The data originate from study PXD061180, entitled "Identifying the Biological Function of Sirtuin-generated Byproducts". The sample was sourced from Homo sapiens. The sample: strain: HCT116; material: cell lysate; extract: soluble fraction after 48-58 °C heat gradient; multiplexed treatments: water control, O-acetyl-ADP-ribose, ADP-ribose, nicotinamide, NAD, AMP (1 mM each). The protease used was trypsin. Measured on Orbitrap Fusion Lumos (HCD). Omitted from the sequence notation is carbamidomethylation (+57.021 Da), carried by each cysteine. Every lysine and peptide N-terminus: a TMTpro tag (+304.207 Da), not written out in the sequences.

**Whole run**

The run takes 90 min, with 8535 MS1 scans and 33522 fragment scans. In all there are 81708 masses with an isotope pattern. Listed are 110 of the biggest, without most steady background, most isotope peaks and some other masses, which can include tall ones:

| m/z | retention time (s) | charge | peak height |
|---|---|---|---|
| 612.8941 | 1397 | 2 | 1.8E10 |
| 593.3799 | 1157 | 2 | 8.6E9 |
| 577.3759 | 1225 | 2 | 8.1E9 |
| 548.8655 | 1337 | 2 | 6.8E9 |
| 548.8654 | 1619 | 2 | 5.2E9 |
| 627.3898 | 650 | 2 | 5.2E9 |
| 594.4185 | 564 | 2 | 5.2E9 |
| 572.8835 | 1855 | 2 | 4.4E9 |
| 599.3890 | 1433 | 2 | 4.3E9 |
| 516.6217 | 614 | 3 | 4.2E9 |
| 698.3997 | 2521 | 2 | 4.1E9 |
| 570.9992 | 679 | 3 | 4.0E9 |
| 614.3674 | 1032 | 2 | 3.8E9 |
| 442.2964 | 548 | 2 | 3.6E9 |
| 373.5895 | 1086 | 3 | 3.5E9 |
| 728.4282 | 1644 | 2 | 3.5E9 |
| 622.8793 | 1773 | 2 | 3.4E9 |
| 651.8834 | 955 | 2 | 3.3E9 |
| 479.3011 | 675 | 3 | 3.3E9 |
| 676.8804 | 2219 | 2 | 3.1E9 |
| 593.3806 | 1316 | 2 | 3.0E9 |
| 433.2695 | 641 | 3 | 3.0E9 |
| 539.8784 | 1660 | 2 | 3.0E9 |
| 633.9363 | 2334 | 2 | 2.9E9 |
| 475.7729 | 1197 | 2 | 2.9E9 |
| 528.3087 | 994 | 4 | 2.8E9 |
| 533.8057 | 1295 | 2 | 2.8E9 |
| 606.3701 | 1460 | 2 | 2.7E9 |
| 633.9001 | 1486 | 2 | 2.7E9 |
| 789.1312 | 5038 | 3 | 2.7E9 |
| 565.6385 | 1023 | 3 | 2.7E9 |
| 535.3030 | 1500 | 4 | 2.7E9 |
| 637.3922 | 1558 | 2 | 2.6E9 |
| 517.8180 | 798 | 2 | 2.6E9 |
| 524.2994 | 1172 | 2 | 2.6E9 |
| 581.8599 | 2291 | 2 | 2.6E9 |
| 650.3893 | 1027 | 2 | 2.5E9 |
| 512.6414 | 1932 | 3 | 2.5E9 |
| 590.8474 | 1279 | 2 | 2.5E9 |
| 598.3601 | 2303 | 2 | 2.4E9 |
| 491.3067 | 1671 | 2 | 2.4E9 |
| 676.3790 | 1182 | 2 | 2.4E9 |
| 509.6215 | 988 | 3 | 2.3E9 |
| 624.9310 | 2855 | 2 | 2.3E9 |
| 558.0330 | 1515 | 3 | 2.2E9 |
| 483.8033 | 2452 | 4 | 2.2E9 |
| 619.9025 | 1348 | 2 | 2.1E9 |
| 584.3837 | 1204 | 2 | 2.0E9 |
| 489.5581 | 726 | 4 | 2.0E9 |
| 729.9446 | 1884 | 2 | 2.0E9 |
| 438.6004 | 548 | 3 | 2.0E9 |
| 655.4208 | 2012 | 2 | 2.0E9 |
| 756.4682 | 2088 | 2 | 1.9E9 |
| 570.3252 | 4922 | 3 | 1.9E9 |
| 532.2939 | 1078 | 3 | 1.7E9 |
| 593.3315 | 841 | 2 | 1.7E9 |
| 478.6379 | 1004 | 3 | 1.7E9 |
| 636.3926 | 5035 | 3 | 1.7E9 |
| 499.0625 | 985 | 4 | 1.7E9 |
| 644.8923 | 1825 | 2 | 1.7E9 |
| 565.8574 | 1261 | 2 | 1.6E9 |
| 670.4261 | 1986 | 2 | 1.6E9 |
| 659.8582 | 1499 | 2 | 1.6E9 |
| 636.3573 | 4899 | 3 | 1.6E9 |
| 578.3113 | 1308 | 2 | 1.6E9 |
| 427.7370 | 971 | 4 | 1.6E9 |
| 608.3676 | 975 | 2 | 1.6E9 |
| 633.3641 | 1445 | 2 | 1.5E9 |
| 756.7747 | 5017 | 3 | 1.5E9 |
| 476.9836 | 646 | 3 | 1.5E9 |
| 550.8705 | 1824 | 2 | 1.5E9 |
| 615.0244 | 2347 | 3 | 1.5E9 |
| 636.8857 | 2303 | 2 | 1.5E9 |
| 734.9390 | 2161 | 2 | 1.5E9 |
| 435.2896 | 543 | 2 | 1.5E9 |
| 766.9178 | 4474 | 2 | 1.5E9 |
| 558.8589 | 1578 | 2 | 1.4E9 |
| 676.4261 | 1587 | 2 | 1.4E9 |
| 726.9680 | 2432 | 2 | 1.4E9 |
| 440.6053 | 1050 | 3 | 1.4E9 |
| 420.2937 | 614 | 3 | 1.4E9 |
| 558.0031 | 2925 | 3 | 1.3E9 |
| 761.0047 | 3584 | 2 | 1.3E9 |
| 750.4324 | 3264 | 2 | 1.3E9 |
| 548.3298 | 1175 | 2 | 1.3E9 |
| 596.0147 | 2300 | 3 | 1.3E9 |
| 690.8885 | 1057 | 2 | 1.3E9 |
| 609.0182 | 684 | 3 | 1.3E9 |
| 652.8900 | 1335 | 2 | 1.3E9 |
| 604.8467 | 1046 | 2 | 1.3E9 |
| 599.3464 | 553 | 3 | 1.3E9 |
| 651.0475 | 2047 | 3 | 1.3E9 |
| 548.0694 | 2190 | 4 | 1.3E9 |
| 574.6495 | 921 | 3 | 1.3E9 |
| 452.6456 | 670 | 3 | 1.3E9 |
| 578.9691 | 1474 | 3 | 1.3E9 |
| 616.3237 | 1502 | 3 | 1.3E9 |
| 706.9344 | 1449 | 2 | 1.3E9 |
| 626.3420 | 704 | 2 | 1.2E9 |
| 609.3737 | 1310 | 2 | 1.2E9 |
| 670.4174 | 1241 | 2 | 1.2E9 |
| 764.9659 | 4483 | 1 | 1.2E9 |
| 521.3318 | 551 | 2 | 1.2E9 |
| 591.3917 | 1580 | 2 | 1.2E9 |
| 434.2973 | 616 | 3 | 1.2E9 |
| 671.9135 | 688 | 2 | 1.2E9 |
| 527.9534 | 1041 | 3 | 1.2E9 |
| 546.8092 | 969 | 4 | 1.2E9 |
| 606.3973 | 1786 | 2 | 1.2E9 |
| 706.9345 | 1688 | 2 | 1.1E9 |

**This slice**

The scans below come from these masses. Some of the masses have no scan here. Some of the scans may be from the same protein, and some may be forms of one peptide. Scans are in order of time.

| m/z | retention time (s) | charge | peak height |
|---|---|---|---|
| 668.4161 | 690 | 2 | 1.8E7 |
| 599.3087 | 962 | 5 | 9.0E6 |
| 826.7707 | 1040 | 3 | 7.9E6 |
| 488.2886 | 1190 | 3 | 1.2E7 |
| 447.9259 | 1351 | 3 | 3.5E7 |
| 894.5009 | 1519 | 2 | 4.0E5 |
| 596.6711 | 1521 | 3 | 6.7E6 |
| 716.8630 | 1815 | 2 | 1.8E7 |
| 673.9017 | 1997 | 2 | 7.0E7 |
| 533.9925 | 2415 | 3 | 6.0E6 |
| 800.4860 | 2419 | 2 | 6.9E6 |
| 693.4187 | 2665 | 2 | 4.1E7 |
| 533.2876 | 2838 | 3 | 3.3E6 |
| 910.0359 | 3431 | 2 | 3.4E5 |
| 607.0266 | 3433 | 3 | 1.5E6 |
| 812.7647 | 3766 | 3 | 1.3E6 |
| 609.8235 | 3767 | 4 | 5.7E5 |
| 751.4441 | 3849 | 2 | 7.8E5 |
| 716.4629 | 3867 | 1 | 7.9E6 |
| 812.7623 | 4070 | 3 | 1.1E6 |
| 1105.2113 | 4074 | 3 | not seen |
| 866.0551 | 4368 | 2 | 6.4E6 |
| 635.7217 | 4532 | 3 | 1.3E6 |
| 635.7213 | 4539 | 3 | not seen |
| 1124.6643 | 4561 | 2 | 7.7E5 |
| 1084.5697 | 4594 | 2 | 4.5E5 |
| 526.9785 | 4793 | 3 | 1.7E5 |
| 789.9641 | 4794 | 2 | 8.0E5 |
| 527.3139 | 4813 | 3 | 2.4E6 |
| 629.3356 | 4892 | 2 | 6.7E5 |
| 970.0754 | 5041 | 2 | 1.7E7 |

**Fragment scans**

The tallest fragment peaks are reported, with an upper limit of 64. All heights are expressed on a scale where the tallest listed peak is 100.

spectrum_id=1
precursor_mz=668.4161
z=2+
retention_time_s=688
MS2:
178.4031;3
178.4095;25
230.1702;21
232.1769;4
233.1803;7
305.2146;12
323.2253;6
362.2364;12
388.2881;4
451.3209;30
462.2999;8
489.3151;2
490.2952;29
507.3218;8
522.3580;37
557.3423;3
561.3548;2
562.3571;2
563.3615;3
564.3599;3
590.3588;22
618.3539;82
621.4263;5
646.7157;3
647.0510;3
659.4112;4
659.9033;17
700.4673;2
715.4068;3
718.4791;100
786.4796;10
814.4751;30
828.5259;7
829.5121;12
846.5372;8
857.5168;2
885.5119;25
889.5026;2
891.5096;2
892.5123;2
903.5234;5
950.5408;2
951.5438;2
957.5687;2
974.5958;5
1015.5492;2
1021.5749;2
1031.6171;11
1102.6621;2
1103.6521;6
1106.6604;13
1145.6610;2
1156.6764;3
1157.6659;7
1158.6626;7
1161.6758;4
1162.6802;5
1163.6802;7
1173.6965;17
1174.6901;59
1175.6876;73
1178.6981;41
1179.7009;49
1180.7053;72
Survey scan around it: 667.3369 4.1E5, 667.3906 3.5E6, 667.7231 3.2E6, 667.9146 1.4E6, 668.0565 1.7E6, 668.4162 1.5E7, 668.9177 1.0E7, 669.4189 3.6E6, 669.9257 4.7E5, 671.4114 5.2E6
Proposed peptide: GQQPVAK
Est. probability: 0.99
From: Epithelial discoidin domain-containing receptor 1 (DDR1, Q08345)
Peak identities:
ion	m/z
y_4	718.48
b_3	618.35
y_2	522.36
b_5	814.48
y_1	451.32
b_2	490.30
b_6	885.51
a_3	590.36
p-NH3 2+	659.90
intact tag	305.21
b_1	362.24
y_5-NH3	829.51
a_5	786.48
a_2	462.30
y_5	846.54
y_6	974.60
y_3	621.43
p-H2O 2+	659.41
b_4	715.41
a_6	857.52
y_6-NH3	957.57
y_4-H2O	700.47

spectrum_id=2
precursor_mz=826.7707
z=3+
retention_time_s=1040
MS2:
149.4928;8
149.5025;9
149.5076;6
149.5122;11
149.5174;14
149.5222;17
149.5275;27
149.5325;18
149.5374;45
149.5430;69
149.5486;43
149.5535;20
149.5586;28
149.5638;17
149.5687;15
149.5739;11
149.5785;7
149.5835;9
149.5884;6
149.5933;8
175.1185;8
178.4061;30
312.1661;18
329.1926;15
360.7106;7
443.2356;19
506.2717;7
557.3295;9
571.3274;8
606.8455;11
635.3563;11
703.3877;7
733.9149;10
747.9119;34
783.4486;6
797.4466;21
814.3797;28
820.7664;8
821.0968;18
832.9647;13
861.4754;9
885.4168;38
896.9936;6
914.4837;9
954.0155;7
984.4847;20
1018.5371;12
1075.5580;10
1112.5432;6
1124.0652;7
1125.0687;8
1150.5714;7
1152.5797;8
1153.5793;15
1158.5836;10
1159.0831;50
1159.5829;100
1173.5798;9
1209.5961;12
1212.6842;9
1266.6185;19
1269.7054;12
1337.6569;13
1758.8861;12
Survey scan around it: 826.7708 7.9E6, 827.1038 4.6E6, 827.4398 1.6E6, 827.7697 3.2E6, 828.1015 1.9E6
Proposed peptide: CVRPGGPIAGPQVAGANENPGR
Est. probability: 0.99
From: Protein KTI12 homolog (KTI12, Q96EK9)
Peak identities:
ion	m/z
y_9	885.42
b_12 2+	747.91
y_8	814.38
b_13 2+	797.45
y_10	984.48
y_4	443.24
y_13	1266.62
p-NH3 3+	821.10
y_3-NH3	312.17
y_3	329.19
y_14	1337.66
b_14 2+	832.96
y_12	1209.60
y_19	1758.89
b_10	1269.71
b_18 2+	1018.54
b_9 2+	606.85
b_10 2+	635.36
b_19 2+	1075.56
b_15 2+	861.48
b_9	1212.68
b_6-NH3	914.48
y_1	175.12
b_8 2+	571.33
p-H2O 3+	820.77
b_7-NH3 2+	506.27
b_17 2+	954.02
b_3-NH3	703.39
b_3 2+	360.71
b_16 2+	896.99
y_11	1112.54

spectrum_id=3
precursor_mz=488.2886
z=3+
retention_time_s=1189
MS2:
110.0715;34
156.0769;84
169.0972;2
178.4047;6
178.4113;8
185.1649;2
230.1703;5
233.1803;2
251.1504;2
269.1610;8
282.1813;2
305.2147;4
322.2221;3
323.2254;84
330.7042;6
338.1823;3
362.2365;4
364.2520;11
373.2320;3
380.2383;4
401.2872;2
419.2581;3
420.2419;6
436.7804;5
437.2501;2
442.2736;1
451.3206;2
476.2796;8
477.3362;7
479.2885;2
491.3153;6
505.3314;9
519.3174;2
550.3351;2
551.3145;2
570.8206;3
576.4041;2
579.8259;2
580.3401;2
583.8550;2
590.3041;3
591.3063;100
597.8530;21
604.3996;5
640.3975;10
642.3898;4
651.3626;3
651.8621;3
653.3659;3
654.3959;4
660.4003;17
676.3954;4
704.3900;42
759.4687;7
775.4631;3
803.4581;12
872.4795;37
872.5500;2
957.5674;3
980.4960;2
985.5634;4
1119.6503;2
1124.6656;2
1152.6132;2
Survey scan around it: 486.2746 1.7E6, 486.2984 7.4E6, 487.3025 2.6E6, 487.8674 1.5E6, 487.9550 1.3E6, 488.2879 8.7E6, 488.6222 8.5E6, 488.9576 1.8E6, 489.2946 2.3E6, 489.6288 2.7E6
Proposed peptide: GGAAVVLEGTLTA
Est. probability: 0.80
Also possible: other (0.20)
From: Phenazine biosynthesis-like domain-containing protein (PBLD, P30039), if the peptide is right
Peak identities:
ion	m/z
y_6	591.31
y_7	704.39
b_5	660.40
y_8	803.46
b_6	759.47
intact tag	305.21
b_5-H2O	642.39
b_1	362.24
b_2	419.26
b_7	872.55

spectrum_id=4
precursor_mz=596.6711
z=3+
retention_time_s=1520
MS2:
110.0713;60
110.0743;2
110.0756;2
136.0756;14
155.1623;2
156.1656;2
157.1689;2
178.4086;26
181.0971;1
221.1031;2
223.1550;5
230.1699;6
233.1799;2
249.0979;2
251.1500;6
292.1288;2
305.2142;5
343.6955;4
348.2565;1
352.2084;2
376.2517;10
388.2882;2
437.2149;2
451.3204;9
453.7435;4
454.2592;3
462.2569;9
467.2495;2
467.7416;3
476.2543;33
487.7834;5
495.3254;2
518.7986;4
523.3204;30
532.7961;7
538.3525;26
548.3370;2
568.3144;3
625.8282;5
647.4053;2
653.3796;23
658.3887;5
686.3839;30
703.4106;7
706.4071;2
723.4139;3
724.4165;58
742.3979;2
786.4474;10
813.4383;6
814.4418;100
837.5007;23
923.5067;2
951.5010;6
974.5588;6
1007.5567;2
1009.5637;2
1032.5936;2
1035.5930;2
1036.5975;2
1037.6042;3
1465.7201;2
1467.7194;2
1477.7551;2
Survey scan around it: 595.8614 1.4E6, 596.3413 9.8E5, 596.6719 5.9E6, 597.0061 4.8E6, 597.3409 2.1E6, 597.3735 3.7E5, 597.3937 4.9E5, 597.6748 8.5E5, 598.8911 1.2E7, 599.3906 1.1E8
Proposed peptide: AFYQHLADSK
Est. probability: 0.99
From: Antithrombin-III (SERPINC1, P41361, Bos taurus), a common contaminant
Peak identities:
ion	m/z
b_4	814.44
imm H	110.07
y_4	724.42
b_5 2+	476.25
b_2	523.32
b_3	686.38
y_2	538.35
y_5	837.50
y_3	653.38
imm Y	136.08
a_4	786.45
b_1	376.25
y_1	451.32
b_6 2+	532.80
internal HL	251.15
y_6	974.56
b_5	951.50
internal HL-CO	223.16
y_6 2+	487.78
b_8 2+	625.83
a_3	658.39
intact tag	305.21
b_5-NH3 2+	467.74
b_7 2+	568.31
y_4-H2O	706.41
internal YQ	292.13
b_5-H2O 2+	467.25
a_2	495.33
a_5	923.51
internal HLAD	437.21
a_1	348.26

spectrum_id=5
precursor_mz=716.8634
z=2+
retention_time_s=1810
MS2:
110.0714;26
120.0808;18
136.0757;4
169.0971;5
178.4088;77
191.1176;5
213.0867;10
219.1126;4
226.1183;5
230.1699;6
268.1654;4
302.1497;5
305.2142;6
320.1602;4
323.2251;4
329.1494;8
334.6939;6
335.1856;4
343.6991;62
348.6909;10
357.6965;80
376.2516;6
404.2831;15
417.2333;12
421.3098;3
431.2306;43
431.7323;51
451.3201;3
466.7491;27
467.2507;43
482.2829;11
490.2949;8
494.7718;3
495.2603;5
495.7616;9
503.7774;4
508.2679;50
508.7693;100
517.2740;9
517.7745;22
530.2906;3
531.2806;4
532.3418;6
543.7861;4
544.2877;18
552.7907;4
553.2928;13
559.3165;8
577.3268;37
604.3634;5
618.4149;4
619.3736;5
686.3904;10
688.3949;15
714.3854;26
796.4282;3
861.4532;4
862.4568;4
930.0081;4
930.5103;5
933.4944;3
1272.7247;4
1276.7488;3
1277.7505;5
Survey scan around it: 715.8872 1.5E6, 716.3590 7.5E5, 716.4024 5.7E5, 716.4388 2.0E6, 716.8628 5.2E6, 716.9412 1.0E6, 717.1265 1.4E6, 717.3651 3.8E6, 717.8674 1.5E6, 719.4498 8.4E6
Proposed peptide: ANSHFATAFY
Est. probability: 0.99
From: Antithrombin-III (SERPINC1, P41361, Bos taurus), a common contaminant
Peak identities:
ion	m/z
b_7-H2O 2+	508.27
b_5 2+	431.23
b_3	577.33
b_6 2+	466.75
b_4	714.39
imm H	110.07
imm F	120.08
a_4	686.39
b_7 2+	517.27
b_2	490.29
y_2	329.15
b_3-H2O	559.32
intact tag	305.21
b_1	376.25
internal FAT-H2O	302.15
internal FA-CO	191.12
internal FA	219.11
b_8-H2O 2+	543.79
imm Y	136.08
b_8 2+	552.79
internal FAT	320.16
b_5 13C	862.46
b_5	861.45

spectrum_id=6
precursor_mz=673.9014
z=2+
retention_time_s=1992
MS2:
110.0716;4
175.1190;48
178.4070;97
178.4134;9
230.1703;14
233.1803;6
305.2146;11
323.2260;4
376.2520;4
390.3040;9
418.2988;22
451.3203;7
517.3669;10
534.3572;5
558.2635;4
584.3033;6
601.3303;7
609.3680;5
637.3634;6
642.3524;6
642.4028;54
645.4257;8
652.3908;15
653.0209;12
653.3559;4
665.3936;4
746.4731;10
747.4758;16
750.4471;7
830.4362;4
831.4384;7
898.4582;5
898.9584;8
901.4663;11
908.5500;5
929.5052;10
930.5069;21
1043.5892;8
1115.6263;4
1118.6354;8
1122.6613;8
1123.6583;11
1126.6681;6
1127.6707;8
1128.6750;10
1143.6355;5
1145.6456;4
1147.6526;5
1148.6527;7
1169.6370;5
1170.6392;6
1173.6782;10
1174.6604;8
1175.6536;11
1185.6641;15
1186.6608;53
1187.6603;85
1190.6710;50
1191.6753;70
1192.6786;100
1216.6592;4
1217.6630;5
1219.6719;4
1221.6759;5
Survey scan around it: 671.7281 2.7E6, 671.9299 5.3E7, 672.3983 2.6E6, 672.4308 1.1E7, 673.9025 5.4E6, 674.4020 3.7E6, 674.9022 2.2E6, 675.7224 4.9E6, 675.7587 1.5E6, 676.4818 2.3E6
Proposed peptide: LVQTPLTDR
Est. probability: 0.90
From: Cytoplasmic dynein 1 heavy chain 1 (DYNC1H1, Q14204)
Peak identities:
ion	m/z
y_1	175.12
b_1	418.30
intact tag	305.21
b_2	517.37
b_4	746.47
y_8	929.51
a_1	390.30
b_3	645.43
y_5	601.33
y_5-NH3	584.30
p-NH3 2+	665.39
y_7	830.44

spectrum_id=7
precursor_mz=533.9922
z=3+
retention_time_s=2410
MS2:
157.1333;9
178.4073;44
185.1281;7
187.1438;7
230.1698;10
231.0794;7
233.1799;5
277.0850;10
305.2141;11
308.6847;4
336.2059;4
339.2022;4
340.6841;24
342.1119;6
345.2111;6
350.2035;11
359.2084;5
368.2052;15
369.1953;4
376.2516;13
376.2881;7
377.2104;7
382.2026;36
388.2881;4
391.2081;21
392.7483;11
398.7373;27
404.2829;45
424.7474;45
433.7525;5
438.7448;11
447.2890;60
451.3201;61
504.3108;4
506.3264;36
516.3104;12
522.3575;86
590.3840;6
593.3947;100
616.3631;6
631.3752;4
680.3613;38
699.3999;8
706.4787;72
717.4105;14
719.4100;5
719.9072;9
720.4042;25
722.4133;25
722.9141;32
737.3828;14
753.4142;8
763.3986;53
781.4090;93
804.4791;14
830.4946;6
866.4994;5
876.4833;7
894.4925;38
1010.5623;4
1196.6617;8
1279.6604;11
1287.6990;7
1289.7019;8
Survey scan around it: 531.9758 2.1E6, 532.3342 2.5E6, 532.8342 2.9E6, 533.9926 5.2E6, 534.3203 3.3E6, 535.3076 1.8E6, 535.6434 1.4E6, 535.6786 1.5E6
Proposed peptide: VEM[+15.9949]TIIAAK
Est. probability: 0.99
From: DNA-directed RNA polymerase III subunit RPC6 (POLR3F, Q9H1D9)
Peak identities:
ion	m/z
y_3	593.39
b_4	781.41
y_2	522.36
y_4	706.48
y_1	451.32
b_4-H2O	763.40
b_1	404.28
b_5	894.49
b_3	680.36
b_4-CH4SO	717.41
intact tag	305.21
internal EM[+15.9949]	277.09
internal IA-CO	157.13
a_4	753.41
a_1	376.29
b_5-H2O	876.48
internal IA	185.13
b_5-CH4SO	830.49
b_3-CH4SO	616.36
a_5	866.50

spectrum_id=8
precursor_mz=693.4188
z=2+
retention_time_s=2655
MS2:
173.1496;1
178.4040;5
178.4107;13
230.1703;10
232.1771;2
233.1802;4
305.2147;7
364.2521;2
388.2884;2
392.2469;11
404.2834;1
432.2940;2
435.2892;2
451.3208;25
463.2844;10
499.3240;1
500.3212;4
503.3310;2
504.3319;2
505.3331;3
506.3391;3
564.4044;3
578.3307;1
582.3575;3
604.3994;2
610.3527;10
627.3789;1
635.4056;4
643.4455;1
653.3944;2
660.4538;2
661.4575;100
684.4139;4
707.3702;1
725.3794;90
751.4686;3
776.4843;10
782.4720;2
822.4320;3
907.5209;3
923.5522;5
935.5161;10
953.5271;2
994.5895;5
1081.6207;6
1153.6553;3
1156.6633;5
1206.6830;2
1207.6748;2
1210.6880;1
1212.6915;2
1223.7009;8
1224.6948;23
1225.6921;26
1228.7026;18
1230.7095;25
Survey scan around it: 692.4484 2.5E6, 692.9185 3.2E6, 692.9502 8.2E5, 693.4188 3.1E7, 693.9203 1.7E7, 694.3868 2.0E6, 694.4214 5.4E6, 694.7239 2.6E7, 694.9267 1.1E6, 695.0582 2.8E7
Proposed peptide: SAFDPLK
Est. probability: 0.99
From: Protein TFG (TFG, Q92734)
Peak identities:
ion	m/z
y_3	661.46
b_4	725.38
y_1	451.32
b_1	392.25
b_3	610.35
b_6	935.52
b_2	463.28
y_4	776.48
intact tag	305.21
y_5	923.55
y_6	994.59
p-H2O 2+	684.41
a_6	907.52
a_3	582.36
b_5	822.43
y_2	564.40
a_2	435.29
a_1	364.25
y_3-H2O	643.45
b_4-H2O	707.37

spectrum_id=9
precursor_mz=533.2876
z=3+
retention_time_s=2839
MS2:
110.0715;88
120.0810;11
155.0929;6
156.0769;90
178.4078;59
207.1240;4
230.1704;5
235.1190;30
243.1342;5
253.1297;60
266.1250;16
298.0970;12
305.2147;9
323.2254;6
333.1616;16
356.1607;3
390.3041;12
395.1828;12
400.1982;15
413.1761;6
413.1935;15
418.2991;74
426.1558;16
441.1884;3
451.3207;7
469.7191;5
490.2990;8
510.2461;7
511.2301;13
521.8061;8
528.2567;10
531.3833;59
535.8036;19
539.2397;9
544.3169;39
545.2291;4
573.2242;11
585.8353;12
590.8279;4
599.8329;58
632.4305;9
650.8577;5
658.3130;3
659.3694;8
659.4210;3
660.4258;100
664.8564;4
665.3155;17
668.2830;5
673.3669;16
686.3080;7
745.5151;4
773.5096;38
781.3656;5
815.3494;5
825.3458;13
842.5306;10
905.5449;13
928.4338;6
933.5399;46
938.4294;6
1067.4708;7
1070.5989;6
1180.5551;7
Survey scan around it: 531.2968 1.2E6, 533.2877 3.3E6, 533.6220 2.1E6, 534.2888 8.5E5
Proposed peptide: IIELCHQFPH
Est. probability: 0.99
From: DNA-directed RNA polymerase III subunit RPC6 (POLR3F, Q9H1D9)
Peak identities:
ion	m/z
b_3	660.43
y_1	156.08
imm H	110.07
b_1	418.30
y_2	253.13
b_2	531.38
b_7 2+	599.83
b_5	933.54
b_4	773.51
y_2-H2O	235.12
b_6 2+	535.80
y_5	665.32
y_5 2+	333.16
b_8 2+	673.37
internal CHQ	426.16
internal HQ	266.13
y_3	400.20
internal HQF	413.19
y_4-NH3	511.23
y_6	825.35
a_5	905.54
internal CH	298.10
a_1	390.30
internal CHQF	573.22
imm F	120.08
y_4	528.26
a_3	632.43
intact tag	305.21
internal LCHQ	539.24
y_9	1180.56
y_8	1067.47
y_4-H2O	510.25
b_6	1070.60
y_7	938.43
y_6 2+	413.18
internal IE	243.13
y_7 2+	469.72
b_7-H2O 2+	590.83
a_4	745.52
b_8-NH3 2+	664.86

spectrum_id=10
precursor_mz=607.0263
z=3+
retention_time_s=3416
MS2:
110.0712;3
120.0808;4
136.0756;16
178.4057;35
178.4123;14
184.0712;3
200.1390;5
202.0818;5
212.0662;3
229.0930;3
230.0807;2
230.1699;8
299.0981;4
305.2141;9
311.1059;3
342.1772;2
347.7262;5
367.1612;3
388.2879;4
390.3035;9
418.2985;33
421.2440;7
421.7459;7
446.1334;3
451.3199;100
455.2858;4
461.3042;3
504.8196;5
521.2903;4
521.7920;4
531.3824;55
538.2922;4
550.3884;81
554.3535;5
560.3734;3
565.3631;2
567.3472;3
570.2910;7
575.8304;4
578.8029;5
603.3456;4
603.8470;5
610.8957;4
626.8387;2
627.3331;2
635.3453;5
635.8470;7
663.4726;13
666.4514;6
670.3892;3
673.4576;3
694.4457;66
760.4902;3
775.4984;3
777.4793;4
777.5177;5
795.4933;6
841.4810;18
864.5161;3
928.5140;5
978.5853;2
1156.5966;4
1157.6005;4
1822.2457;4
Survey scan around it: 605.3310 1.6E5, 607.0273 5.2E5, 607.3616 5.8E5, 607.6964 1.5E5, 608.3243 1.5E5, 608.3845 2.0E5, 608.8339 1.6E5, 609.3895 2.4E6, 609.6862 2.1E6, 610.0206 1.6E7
Proposed peptide: ILYM[+15.9949]SNNLVK
Est. probability: 0.99
From: Dynein axonemal light chain 1 (DNAL1, Q4LDG9)
Peak identities:
ion	m/z
y_1	451.32
y_2	550.39
b_3	694.45
b_2	531.38
b_1	418.30
b_4	841.48
imm Y	136.08
y_3	663.47
a_1	390.30
intact tag	305.21
y_8-H2O 2+	635.85
a_3	666.45
b_5	928.51
y_4	777.52
internal SN	202.08
b_4-CH4SO	777.48
b_7 13C	1157.60
b_7	1156.60
internal NN	229.09
internal SN-H2O	184.07
b_5-CH4SO	864.52
internal YM[+15.9949]	311.11
y_4-NH3	760.49
internal NNL	342.18
y_6	978.59

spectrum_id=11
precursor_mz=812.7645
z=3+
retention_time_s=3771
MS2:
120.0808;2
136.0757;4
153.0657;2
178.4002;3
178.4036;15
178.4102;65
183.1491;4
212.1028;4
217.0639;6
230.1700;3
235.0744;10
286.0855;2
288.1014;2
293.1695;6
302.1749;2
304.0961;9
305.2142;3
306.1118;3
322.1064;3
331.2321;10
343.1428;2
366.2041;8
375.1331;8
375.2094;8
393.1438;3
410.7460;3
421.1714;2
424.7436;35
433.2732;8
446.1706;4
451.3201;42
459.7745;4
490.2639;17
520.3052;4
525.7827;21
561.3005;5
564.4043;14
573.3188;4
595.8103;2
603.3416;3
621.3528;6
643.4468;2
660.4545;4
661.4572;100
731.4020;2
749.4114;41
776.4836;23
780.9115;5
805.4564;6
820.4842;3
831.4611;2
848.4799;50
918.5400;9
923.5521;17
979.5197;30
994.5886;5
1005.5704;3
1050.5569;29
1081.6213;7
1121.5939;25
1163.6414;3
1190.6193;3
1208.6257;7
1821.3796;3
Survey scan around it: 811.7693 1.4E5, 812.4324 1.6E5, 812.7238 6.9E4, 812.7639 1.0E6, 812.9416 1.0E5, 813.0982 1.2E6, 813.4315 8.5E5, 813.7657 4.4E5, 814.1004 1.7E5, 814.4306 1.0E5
Compared with scan 8, this peptide measures about 1050.45 Da heavier. Shared peaks include that scan's y_1, y_2, y_3, y_4, y_5 and y_6.
Proposed peptide: QSTQVMAASM[+15.9949]SAFDPLK
Est. probability: 0.99
From: Protein TFG (TFG, Q92734)
Peak identities:
ion	m/z
y_3	661.46
b_5	848.48
y_1	451.32
b_4	749.41
b_6	979.52
b_7	1050.56
b_8	1121.59
y_4	776.48
y_5	923.55
y_2	564.40
y_3 2+	331.23
internal SM[+15.9949]	235.07
internal SM[+15.9949]S-H2O	304.10
b_1	433.27
b_9	1208.63
y_7	1081.62
internal SM[+15.9949]-H2O	217.06
b_3	621.35
y_6	994.59
b_2	520.31
internal ASM[+15.9949]S	393.14
a_5	820.48
b_3-H2O	603.34
intact tag	305.21
internal SM[+15.9949]S	322.11
internal ASM[+15.9949]	306.11
b_9-H2O	1190.62
b_5-NH3	831.46
b_4-H2O	731.40
imm F	120.08
internal ASM[+15.9949]-H2O	288.10
internal SAFD	421.17
y_3-H2O	643.45

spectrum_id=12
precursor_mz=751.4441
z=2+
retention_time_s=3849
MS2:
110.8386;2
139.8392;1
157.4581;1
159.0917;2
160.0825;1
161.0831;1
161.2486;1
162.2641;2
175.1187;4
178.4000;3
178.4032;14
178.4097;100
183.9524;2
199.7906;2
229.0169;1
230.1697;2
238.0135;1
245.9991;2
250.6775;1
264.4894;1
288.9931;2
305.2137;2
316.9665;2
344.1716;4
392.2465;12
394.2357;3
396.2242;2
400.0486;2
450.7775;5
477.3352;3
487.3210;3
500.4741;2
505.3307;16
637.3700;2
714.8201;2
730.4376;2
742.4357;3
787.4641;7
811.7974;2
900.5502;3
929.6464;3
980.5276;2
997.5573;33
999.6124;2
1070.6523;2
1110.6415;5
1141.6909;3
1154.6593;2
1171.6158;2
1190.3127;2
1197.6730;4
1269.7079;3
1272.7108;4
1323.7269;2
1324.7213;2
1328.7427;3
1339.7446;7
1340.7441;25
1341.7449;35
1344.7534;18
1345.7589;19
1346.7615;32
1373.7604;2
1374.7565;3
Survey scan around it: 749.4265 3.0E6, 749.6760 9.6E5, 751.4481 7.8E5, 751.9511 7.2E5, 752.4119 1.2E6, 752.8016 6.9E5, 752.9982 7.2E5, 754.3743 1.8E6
Proposed peptide: SIPQGIVAAWR
Est. probability: 0.99
From: Mesothelin (MSLN, Q13421)
Peak identities:
ion	m/z
y_9	997.56
b_2	505.33
b_1	392.25
b_5	787.46
y_10	1110.64
y_1	175.12
y_2-NH3	344.17
b_2-H2O	487.32
p-H2O 2+	742.44
b_9	1141.69
b_6	900.55
a_2	477.34
b_4	730.44
imm W	159.09
y_9-NH3	980.53
b_8	1070.65
b_7	999.61
internal IPQG	396.22
intact tag	305.21

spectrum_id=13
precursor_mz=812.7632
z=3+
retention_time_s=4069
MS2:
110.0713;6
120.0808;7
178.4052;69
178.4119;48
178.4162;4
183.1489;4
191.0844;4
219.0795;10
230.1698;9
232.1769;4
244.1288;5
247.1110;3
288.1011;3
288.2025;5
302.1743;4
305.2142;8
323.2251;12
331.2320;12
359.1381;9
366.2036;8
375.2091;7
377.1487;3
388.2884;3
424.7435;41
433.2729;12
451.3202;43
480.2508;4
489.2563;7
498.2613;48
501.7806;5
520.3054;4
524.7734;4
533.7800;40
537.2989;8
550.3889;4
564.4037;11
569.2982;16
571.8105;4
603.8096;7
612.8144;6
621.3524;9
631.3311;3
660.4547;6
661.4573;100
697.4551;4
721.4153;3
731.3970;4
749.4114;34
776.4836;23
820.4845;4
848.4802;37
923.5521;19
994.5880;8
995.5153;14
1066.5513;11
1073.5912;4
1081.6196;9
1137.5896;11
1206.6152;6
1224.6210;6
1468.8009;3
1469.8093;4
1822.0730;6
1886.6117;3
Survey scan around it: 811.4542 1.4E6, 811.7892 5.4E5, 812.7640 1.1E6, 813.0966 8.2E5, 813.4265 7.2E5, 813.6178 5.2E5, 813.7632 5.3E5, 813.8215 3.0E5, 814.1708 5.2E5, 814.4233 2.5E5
Same precursor as scan 11, but 5 min later. A modification may sit on another residue here, which would move the fragments between the two sites. Recurring here: scan 11's y_1, y_2, y_3, y_3 2+, y_4, y_5, y_6 and y_7.
Proposed peptide: QSTQVM[+15.9949]AASMSAFDPLK
Est. probability: 0.99
From: Protein TFG (TFG, Q92734)
Peak identities:
ion	m/z
y_3	661.46
y_1	451.32
b_5	848.48
b_4	749.41
y_4	776.48
y_5	923.55
b_6	995.52
y_3 2+	331.23
b_1	433.27
b_7	1066.55
y_2	564.40
b_8	1137.59
internal M[+15.9949]A	219.08
y_7	1081.62
b_3	621.35
intact tag	305.21
y_6	994.59
imm F	120.08
b_9-H2O	1206.62
b_9	1224.62
a_5	820.48
b_8-CH4SO	1073.59
b_2	520.31
b_4-H2O	731.40
internal M[+15.9949]A-CO	191.08
a_4	721.42
internal M[+15.9949]AAS	377.15
internal VM[+15.9949]	247.11

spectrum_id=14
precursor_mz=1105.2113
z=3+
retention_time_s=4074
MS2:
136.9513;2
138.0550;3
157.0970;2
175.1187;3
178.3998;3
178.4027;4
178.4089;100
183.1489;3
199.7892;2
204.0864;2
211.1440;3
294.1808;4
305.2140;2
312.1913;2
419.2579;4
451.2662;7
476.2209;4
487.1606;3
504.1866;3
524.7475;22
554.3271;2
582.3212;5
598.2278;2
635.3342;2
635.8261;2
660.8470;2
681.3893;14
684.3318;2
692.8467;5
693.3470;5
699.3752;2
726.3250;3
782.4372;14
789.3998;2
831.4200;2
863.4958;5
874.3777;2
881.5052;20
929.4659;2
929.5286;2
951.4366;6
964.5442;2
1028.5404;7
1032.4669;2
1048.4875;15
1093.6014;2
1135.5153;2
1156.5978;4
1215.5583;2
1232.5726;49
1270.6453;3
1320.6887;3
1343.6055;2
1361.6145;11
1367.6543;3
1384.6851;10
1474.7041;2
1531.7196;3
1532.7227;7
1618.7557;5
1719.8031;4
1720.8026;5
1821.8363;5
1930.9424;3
Proposed peptide: NYVTVM[+15.9949]QNNPLTSGLEPSPPQCDYIR
Est. probability: 0.99
From: SH2/SH3 adapter protein NCK1 (NCK1, P16333)
Peak identities:
ion	m/z
y_10	1232.57
y_8 2+	524.75
b_5	881.51
y_8	1048.49
b_3	681.39
b_4	782.44
y_11	1361.61
b_9	1384.69
y_3	451.27
b_6	1028.54
y_7	951.44
y_15 13C	1720.80
y_14	1618.76
b_2	582.32
b_5-H2O	863.50
b_1	419.26
b_7	1156.60
y_15	1719.80
internal PLT-H2O	294.18
y_7 2+	476.22
y_13	1531.72
internal PL-CO	183.15
b_9-NH3	1367.65
b_9-CH4SO	1320.69
b_8	1270.65
y_1	175.12
y_5	726.33
internal PL	211.14
internal M[+15.9949]QNN	504.19
internal PLT	312.19
y_12	1474.70
internal PPQCD	598.23
y_11-H2O	1343.61
y_9	1135.52
b_6-CH4SO	964.54
intact tag	305.21
a_2	554.33

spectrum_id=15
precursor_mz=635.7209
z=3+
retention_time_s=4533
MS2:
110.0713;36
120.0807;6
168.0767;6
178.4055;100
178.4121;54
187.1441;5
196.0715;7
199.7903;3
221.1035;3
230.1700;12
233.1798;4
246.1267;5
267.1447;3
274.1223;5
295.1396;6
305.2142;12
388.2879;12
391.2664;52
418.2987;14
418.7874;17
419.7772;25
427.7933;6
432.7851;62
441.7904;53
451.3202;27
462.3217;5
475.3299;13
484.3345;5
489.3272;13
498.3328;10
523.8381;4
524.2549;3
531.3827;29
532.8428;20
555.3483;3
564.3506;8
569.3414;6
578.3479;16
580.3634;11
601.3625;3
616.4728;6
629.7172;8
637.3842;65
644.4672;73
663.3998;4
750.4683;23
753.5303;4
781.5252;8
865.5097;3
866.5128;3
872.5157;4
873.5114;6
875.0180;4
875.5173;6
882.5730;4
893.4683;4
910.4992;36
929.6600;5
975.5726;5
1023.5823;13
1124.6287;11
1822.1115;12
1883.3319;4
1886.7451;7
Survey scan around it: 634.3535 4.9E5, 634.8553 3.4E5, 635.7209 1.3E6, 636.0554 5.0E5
Proposed peptide: LLLHTICLGEK
Est. probability: 0.99
From: Nucleoplasmin-2 (NPM2, Q86SE8)
Peak identities:
ion	m/z
b_3	644.47
y_3	637.38
b_5-H2O 2+	432.79
b_5 2+	441.79
b_4 2+	391.27
y_5	910.50
imm H	110.07
b_2	531.38
y_1	451.32
y_4	750.47
b_7 2+	578.35
b_1	418.30
b_6-H2O 2+	489.33
y_6	1023.58
intact tag	305.21
y_2	580.36
y_7	1124.63
b_6 2+	498.33
p-H2O 3+	629.72
b_4	781.53
b_7-H2O 2+	569.34
a_3	616.47
internal IC	274.12
internal IC-CO	246.13
a_4	753.53
b_5	882.57
b_9 2+	663.40
y_5-NH3	893.47

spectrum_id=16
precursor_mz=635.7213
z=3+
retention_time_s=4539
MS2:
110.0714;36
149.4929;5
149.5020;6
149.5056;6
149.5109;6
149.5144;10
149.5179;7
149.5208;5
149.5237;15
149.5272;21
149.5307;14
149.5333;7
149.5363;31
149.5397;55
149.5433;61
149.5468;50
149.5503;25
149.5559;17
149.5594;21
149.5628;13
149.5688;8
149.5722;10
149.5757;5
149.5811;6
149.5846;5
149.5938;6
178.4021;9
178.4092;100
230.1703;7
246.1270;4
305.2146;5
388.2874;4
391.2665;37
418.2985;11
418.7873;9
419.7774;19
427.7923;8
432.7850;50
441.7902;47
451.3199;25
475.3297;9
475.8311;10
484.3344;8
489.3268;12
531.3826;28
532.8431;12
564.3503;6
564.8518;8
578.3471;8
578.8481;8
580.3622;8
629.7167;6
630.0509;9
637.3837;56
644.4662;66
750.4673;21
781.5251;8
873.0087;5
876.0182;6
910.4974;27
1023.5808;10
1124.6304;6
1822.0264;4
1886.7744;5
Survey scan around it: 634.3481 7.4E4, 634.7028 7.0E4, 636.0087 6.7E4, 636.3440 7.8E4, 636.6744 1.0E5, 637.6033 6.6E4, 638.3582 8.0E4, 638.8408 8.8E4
The same precursor as scan 15 and at about the same time. The peaks in common include scan 15's b_7 2+, y_1, y_2, y_3, y_4, y_5, y_6 and y_7.
Proposed peptide: LLLHTICLGEK
Est. probability: 0.99
From: Nucleoplasmin-2 (NPM2, Q86SE8)
Peak identities:
ion	m/z
b_3	644.47
y_3	637.38
b_5-H2O 2+	432.79
b_5 2+	441.79
b_4 2+	391.27
imm H	110.07
b_2	531.38
y_5	910.50
y_1	451.32
y_4	750.47
b_6-H2O 2+	489.33
b_1	418.30
y_6	1023.58
p-NH3 3+	630.05
b_7 2+ 13C	578.85
b_7 2+	578.35
y_2	580.36
b_4	781.53
p-H2O 3+	629.72
y_7	1124.63
intact tag	305.21

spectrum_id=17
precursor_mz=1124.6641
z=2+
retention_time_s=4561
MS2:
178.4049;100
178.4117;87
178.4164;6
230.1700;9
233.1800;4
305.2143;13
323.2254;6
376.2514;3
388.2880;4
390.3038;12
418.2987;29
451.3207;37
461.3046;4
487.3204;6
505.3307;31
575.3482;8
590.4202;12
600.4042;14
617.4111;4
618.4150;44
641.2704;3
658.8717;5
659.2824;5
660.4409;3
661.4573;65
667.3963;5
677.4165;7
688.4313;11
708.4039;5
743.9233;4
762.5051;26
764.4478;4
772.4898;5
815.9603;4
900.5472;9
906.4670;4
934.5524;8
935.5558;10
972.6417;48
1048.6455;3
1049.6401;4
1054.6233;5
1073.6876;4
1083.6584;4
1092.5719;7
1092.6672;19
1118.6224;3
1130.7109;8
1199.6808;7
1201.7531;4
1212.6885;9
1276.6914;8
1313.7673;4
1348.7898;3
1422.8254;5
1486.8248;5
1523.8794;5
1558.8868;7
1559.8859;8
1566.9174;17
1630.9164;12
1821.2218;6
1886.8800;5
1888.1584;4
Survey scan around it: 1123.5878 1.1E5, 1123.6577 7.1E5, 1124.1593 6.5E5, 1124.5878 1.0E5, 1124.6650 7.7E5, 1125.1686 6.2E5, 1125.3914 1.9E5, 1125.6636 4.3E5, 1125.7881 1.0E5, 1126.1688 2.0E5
Proposed peptide: ISLPGQM[+15.9949]AGTPITPLK
Est. probability: 0.99
From: Golgi reassembly-stacking protein 2 (GORASP2, Q9H8Y8)
Peak identities:
ion	m/z
y_3	661.46
y_6	972.64
b_3	618.42
y_1	451.32
b_2	505.33
b_1	418.30
y_4	762.51
p-CH4SO 2+	1092.67
y_13-CH4SO	1566.92
b_3-H2O	600.40
intact tag	305.21
a_3	590.42
y_13	1630.92
a_1	390.30
b_10-CH4SO	1212.69
b_6	900.55
b_10	1276.69
y_8	1130.71
b_2-H2O	487.32
b_5	772.49
b_12	1486.82
b_12-CH4SO	1422.83
b_13-CH4SO	1523.88
b_8-CH4SO	1054.62
y_13 2+	815.96
y_7	1073.69
y_9	1201.75
y_10	1348.79
b_8	1118.62

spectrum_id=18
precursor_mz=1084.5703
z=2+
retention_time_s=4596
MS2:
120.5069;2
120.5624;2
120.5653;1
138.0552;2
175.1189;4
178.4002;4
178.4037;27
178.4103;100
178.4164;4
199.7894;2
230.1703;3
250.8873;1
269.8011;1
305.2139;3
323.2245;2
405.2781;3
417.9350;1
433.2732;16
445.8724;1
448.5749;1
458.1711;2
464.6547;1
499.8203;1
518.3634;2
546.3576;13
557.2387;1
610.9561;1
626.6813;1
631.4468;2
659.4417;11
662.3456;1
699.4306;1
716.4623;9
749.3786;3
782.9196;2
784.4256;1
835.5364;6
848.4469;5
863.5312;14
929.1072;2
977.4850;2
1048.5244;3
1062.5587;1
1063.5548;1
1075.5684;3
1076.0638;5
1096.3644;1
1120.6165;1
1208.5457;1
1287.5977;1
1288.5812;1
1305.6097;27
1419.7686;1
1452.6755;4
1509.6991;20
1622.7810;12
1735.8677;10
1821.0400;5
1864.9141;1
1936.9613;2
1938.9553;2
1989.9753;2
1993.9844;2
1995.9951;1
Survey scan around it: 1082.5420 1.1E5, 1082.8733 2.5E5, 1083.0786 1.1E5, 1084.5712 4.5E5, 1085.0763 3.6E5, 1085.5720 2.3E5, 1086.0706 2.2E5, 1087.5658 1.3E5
Proposed peptide: QLLGFPCAEVSGLSTER
Est. probability: 0.99
From: Mesothelin (MSLN, Q13421)
Peak identities:
ion	m/z
y_12	1305.61
y_14	1509.70
b_1	433.27
b_5	863.53
b_2	546.36
y_15	1622.78
b_3	659.44
y_16	1735.87
b_4	716.46
a_5	835.54
y_8	848.45
p-NH3 2+	1076.06
y_1	175.12
y_13	1452.68
y_7	749.38
y_10	1048.52
a_1	405.28
intact tag	305.21
p-H2O 2+	1075.57
a_3	631.45
y_9	977.49
internal PCAE	458.17
a_2	518.36
b_7	1120.62
y_6	662.35
b_10	1419.77
y_12-NH3	1288.58
internal PCAEV	557.24
b_4-NH3	699.43
y_12-H2O	1287.60

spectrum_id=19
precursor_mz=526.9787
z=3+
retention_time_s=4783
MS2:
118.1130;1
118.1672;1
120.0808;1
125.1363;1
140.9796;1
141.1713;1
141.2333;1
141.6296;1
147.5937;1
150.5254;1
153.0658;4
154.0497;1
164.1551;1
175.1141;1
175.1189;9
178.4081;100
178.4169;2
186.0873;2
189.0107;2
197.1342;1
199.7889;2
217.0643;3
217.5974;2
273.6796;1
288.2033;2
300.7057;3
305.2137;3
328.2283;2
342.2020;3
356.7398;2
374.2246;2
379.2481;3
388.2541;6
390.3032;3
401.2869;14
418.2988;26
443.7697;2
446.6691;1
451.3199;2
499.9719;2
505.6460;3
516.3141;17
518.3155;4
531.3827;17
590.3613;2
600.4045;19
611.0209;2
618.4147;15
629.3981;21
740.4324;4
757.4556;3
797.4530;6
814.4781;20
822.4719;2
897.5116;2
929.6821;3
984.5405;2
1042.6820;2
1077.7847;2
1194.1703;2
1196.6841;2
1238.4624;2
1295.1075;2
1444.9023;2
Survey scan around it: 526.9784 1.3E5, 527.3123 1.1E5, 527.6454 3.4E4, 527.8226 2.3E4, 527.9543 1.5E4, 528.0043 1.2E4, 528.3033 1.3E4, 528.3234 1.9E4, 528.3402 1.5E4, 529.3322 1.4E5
Proposed peptide: LLSM[+15.9949]GQLDLLR
Est. probability: 0.99
From: DNA-directed RNA polymerase III subunit RPC6 (POLR3F, Q9H1D9)
Peak identities:
ion	m/z
b_1	418.30
y_5	629.40
y_7	814.48
b_3-H2O	600.40
b_2	531.38
y_4	516.31
b_3	618.41
y_3	401.29
y_1	175.12
y_7-NH3	797.45
y_6-NH3	740.43
y_6	757.46
internal LDL	342.20
intact tag	305.21
p-CH4SO 3+	505.65
a_1	390.30
y_2	288.20
y_9-CH4SO	984.54
internal GQ	186.09
b_5	822.47
y_8-CH4SO	897.51

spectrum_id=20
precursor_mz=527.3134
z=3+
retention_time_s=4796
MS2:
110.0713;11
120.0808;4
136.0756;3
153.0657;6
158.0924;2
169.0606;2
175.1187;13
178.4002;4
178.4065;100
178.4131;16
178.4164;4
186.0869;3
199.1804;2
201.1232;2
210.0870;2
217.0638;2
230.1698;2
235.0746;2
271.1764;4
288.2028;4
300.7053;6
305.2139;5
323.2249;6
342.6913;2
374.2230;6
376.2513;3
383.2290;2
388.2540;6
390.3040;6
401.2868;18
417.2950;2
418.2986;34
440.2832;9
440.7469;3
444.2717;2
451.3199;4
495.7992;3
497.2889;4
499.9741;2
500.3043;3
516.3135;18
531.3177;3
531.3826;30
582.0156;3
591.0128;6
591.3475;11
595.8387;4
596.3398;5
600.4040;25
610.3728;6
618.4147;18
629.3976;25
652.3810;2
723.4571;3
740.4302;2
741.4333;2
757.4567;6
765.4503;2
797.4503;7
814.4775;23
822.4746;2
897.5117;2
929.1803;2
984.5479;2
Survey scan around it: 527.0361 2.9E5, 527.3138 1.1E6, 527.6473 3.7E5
Proposed peptide: LLSM[+15.9949]GQLDLLR at M+1
Est. probability: 0.99
From: DNA-directed RNA polymerase III subunit RPC6 (POLR3F, Q9H1D9)
Peak identities:
ion	m/z
b_1	418.30
b_2	531.38
b_3-H2O	600.40
y_5	629.40
y_7	814.48
y_4	516.31
b_3	618.41
y_3	401.29
y_1	175.12
y_7-NH3	797.45
y_6	757.46
a_1	390.30
intact tag	305.21
y_2	288.20
y_2-NH3	271.18
internal GQ	186.09
y_6-NH3 13C	741.43
internal SM[+15.9949]-H2O	217.06
internal LS	201.12
y_9-CH4SO	984.55
y_1-NH3	158.09
y_6-NH3	740.43
b_4	765.45
b_5	822.47
internal SM[+15.9949]	235.07
y_8-CH4SO	897.51

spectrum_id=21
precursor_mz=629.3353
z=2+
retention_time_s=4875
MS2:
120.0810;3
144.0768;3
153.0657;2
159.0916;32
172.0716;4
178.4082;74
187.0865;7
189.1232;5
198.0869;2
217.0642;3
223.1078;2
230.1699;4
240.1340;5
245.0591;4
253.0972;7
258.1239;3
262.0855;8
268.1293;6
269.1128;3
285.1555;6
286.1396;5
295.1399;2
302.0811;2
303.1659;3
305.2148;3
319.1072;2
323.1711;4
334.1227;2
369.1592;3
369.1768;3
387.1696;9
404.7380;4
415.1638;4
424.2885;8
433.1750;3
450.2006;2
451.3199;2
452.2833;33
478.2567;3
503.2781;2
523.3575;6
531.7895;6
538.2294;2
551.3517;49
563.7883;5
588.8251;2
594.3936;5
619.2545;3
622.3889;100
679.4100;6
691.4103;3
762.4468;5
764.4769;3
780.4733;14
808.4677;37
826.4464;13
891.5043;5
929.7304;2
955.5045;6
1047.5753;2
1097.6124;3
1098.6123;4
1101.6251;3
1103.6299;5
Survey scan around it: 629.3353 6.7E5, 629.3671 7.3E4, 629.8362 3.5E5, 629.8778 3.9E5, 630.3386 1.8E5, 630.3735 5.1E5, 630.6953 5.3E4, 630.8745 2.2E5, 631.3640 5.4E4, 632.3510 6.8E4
Proposed peptide: FVAWM[+15.9949]NGL
Est. probability: 0.99
From: Cytoplasmic dynein 1 heavy chain 1 (DYNC1H1, Q14204)
Peak identities:
ion	m/z
b_3	622.39
b_2	551.35
b_4	808.47
b_1	452.28
imm W	159.09
a_4	780.47
internal M[+15.9949]N	262.09
a_1	424.29
y_3-H2O	285.16
a_2	523.36
b_5	955.50
b_5-CH4SO	891.50
y_2	189.12
y_3-NH3	286.14
a_3	594.39
internal NG	172.07
y_3	303.17
internal AW	258.12
imm F	120.08
intact tag	305.21
y_5-NH3	619.25
internal NG-CO	144.08
y_4-NH3	433.18
internal WM[+15.9949]	334.12
internal M[+15.9949]NG	319.11
y_4	450.20

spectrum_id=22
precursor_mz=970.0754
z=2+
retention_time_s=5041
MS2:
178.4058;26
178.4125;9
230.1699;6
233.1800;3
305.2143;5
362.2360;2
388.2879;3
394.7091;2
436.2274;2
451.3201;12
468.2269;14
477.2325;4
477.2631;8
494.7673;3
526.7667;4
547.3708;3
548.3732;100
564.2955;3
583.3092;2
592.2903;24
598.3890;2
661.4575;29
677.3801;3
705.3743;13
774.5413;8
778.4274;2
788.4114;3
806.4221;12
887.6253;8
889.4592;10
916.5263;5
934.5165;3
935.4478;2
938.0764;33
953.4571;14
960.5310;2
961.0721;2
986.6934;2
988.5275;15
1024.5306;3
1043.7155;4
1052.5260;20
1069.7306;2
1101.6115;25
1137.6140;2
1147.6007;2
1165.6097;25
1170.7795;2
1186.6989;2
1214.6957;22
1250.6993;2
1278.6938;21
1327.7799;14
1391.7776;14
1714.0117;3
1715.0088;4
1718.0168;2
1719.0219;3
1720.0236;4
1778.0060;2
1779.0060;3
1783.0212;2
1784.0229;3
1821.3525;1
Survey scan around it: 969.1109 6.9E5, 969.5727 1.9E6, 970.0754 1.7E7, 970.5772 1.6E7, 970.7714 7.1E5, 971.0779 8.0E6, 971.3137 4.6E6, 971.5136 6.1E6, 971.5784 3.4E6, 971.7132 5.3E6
Proposed peptide: GDDITM[+15.9949]VLILPK
Est. probability: 0.99
From: Antithrombin-III (SERPINC1, P41361, Bos taurus), a common contaminant
Peak identities:
ion	m/z
y_2	548.37
p-CH4SO 2+	938.08
y_3	661.46
b_8	1165.61
b_8-CH4SO	1101.61
b_3	592.29
b_9-CH4SO	1214.70
b_9	1278.69
b_7	1052.53
b_7-CH4SO	988.53
b_10-CH4SO	1327.78
b_10	1391.78
b_6	953.46
b_4	705.37
y_1	451.32
b_5	806.42
b_6-CH4SO	889.46
y_5	887.63
y_4	774.54
b_2	477.26
intact tag	305.21
b_5-H2O	788.41
a_3	564.30
a_7	1024.53
a_4	677.38
y_6	986.69
a_8	1137.61
a_9	1250.70
b_6-H2O	935.45
a_5	778.43
y_7-CH4SO	1069.73
p-H2O 2+	961.07
b_8-H2O	1147.60
y_8-CH4SO	1170.78
b_1	362.24

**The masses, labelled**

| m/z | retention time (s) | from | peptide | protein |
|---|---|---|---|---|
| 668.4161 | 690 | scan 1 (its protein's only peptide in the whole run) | GQQPVAK | DDR1 (rests on one peptide) |
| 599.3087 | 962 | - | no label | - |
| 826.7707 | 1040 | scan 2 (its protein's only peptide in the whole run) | CVRPGGPIAGPQVAGANENPGR | KTI12 (rests on one peptide) |
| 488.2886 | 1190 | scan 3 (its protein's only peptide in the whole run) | GGAAVVLEGTLTA (uncertain) | PBLD, if the peptide is right (rests on one peptide) |
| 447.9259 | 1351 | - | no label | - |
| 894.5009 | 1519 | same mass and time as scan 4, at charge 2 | AFYQHLADSK | SERPINC1 of Bos taurus, a contaminant |
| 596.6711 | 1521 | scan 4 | AFYQHLADSK | SERPINC1 of Bos taurus, a contaminant |
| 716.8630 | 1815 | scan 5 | ANSHFATAFY | SERPINC1 of Bos taurus, a contaminant |
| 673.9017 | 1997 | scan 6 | LVQTPLTDR | DYNC1H1 |
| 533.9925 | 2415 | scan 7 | VEM[+15.9949]TIIAAK | POLR3F |
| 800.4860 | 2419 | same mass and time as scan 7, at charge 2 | VEM[+15.9949]TIIAAK | POLR3F |
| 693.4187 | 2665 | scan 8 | SAFDPLK | TFG |
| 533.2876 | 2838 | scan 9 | IIELCHQFPH | POLR3F |
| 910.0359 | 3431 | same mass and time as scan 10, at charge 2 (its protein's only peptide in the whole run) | ILYM[+15.9949]SNNLVK | DNAL1 (rests on one peptide) |
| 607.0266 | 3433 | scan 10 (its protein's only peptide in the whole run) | ILYM[+15.9949]SNNLVK | DNAL1 (rests on one peptide) |
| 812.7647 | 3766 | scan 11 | QSTQVMAASM[+15.9949]SAFDPLK | TFG |
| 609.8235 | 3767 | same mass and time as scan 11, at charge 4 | QSTQVMAASM[+15.9949]SAFDPLK | TFG |
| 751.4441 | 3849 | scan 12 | SIPQGIVAAWR | MSLN |
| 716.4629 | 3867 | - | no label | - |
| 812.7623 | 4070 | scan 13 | QSTQVM[+15.9949]AASMSAFDPLK | TFG |
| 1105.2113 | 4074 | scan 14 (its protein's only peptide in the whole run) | NYVTVM[+15.9949]QNNPLTSGLEPSPPQCDYIR | NCK1 (rests on one peptide) |
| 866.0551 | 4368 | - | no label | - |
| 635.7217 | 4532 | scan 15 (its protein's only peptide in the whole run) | LLLHTICLGEK | NPM2 (rests on one peptide) |
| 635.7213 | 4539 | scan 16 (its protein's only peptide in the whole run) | LLLHTICLGEK | NPM2 (rests on one peptide) |
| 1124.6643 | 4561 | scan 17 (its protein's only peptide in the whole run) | ISLPGQM[+15.9949]AGTPITPLK | GORASP2 (rests on one peptide) |
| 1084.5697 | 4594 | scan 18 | QLLGFPCAEVSGLSTER | MSLN |
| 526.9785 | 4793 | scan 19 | LLSM[+15.9949]GQLDLLR | POLR3F |
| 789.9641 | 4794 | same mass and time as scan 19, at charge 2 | LLSM[+15.9949]GQLDLLR | POLR3F |
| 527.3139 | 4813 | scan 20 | LLSM[+15.9949]GQLDLLR at M+1 | POLR3F |
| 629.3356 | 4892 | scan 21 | FVAWM[+15.9949]NGL | DYNC1H1 |
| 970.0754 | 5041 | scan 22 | GDDITM[+15.9949]VLILPK | SERPINC1 of Bos taurus, a contaminant |

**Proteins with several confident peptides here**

- Scans 4, 5 and 22: 3 peptides of Antithrombin-III (SERPINC1, P41361, Bos taurus), a common contaminant. These scans cover residues 87-103 and 309-320 of its 465 residues.
- Scans 6 and 21: 2 peptides of Cytoplasmic dynein 1 heavy chain 1 (DYNC1H1, Q14204). These scans cover residues 1879-1887 and 2949-2956 of its 4646 residues.
- Scans 7, 9, 19 and 20: 3 peptides of DNA-directed RNA polymerase III subunit RPC6 (POLR3F, Q9H1D9). These scans cover residues 22-31, 57-67 and 248-256 of its 316 residues.
- Scans 8, 11 and 13: 2 peptides of Protein TFG (TFG, Q92734). These scans cover residues 156-172 of its 400 residues.
- Scans 12 and 18: 2 peptides of Mesothelin (MSLN, Q13421). These scans cover residues 65-81 and 262-272 of its 630 residues.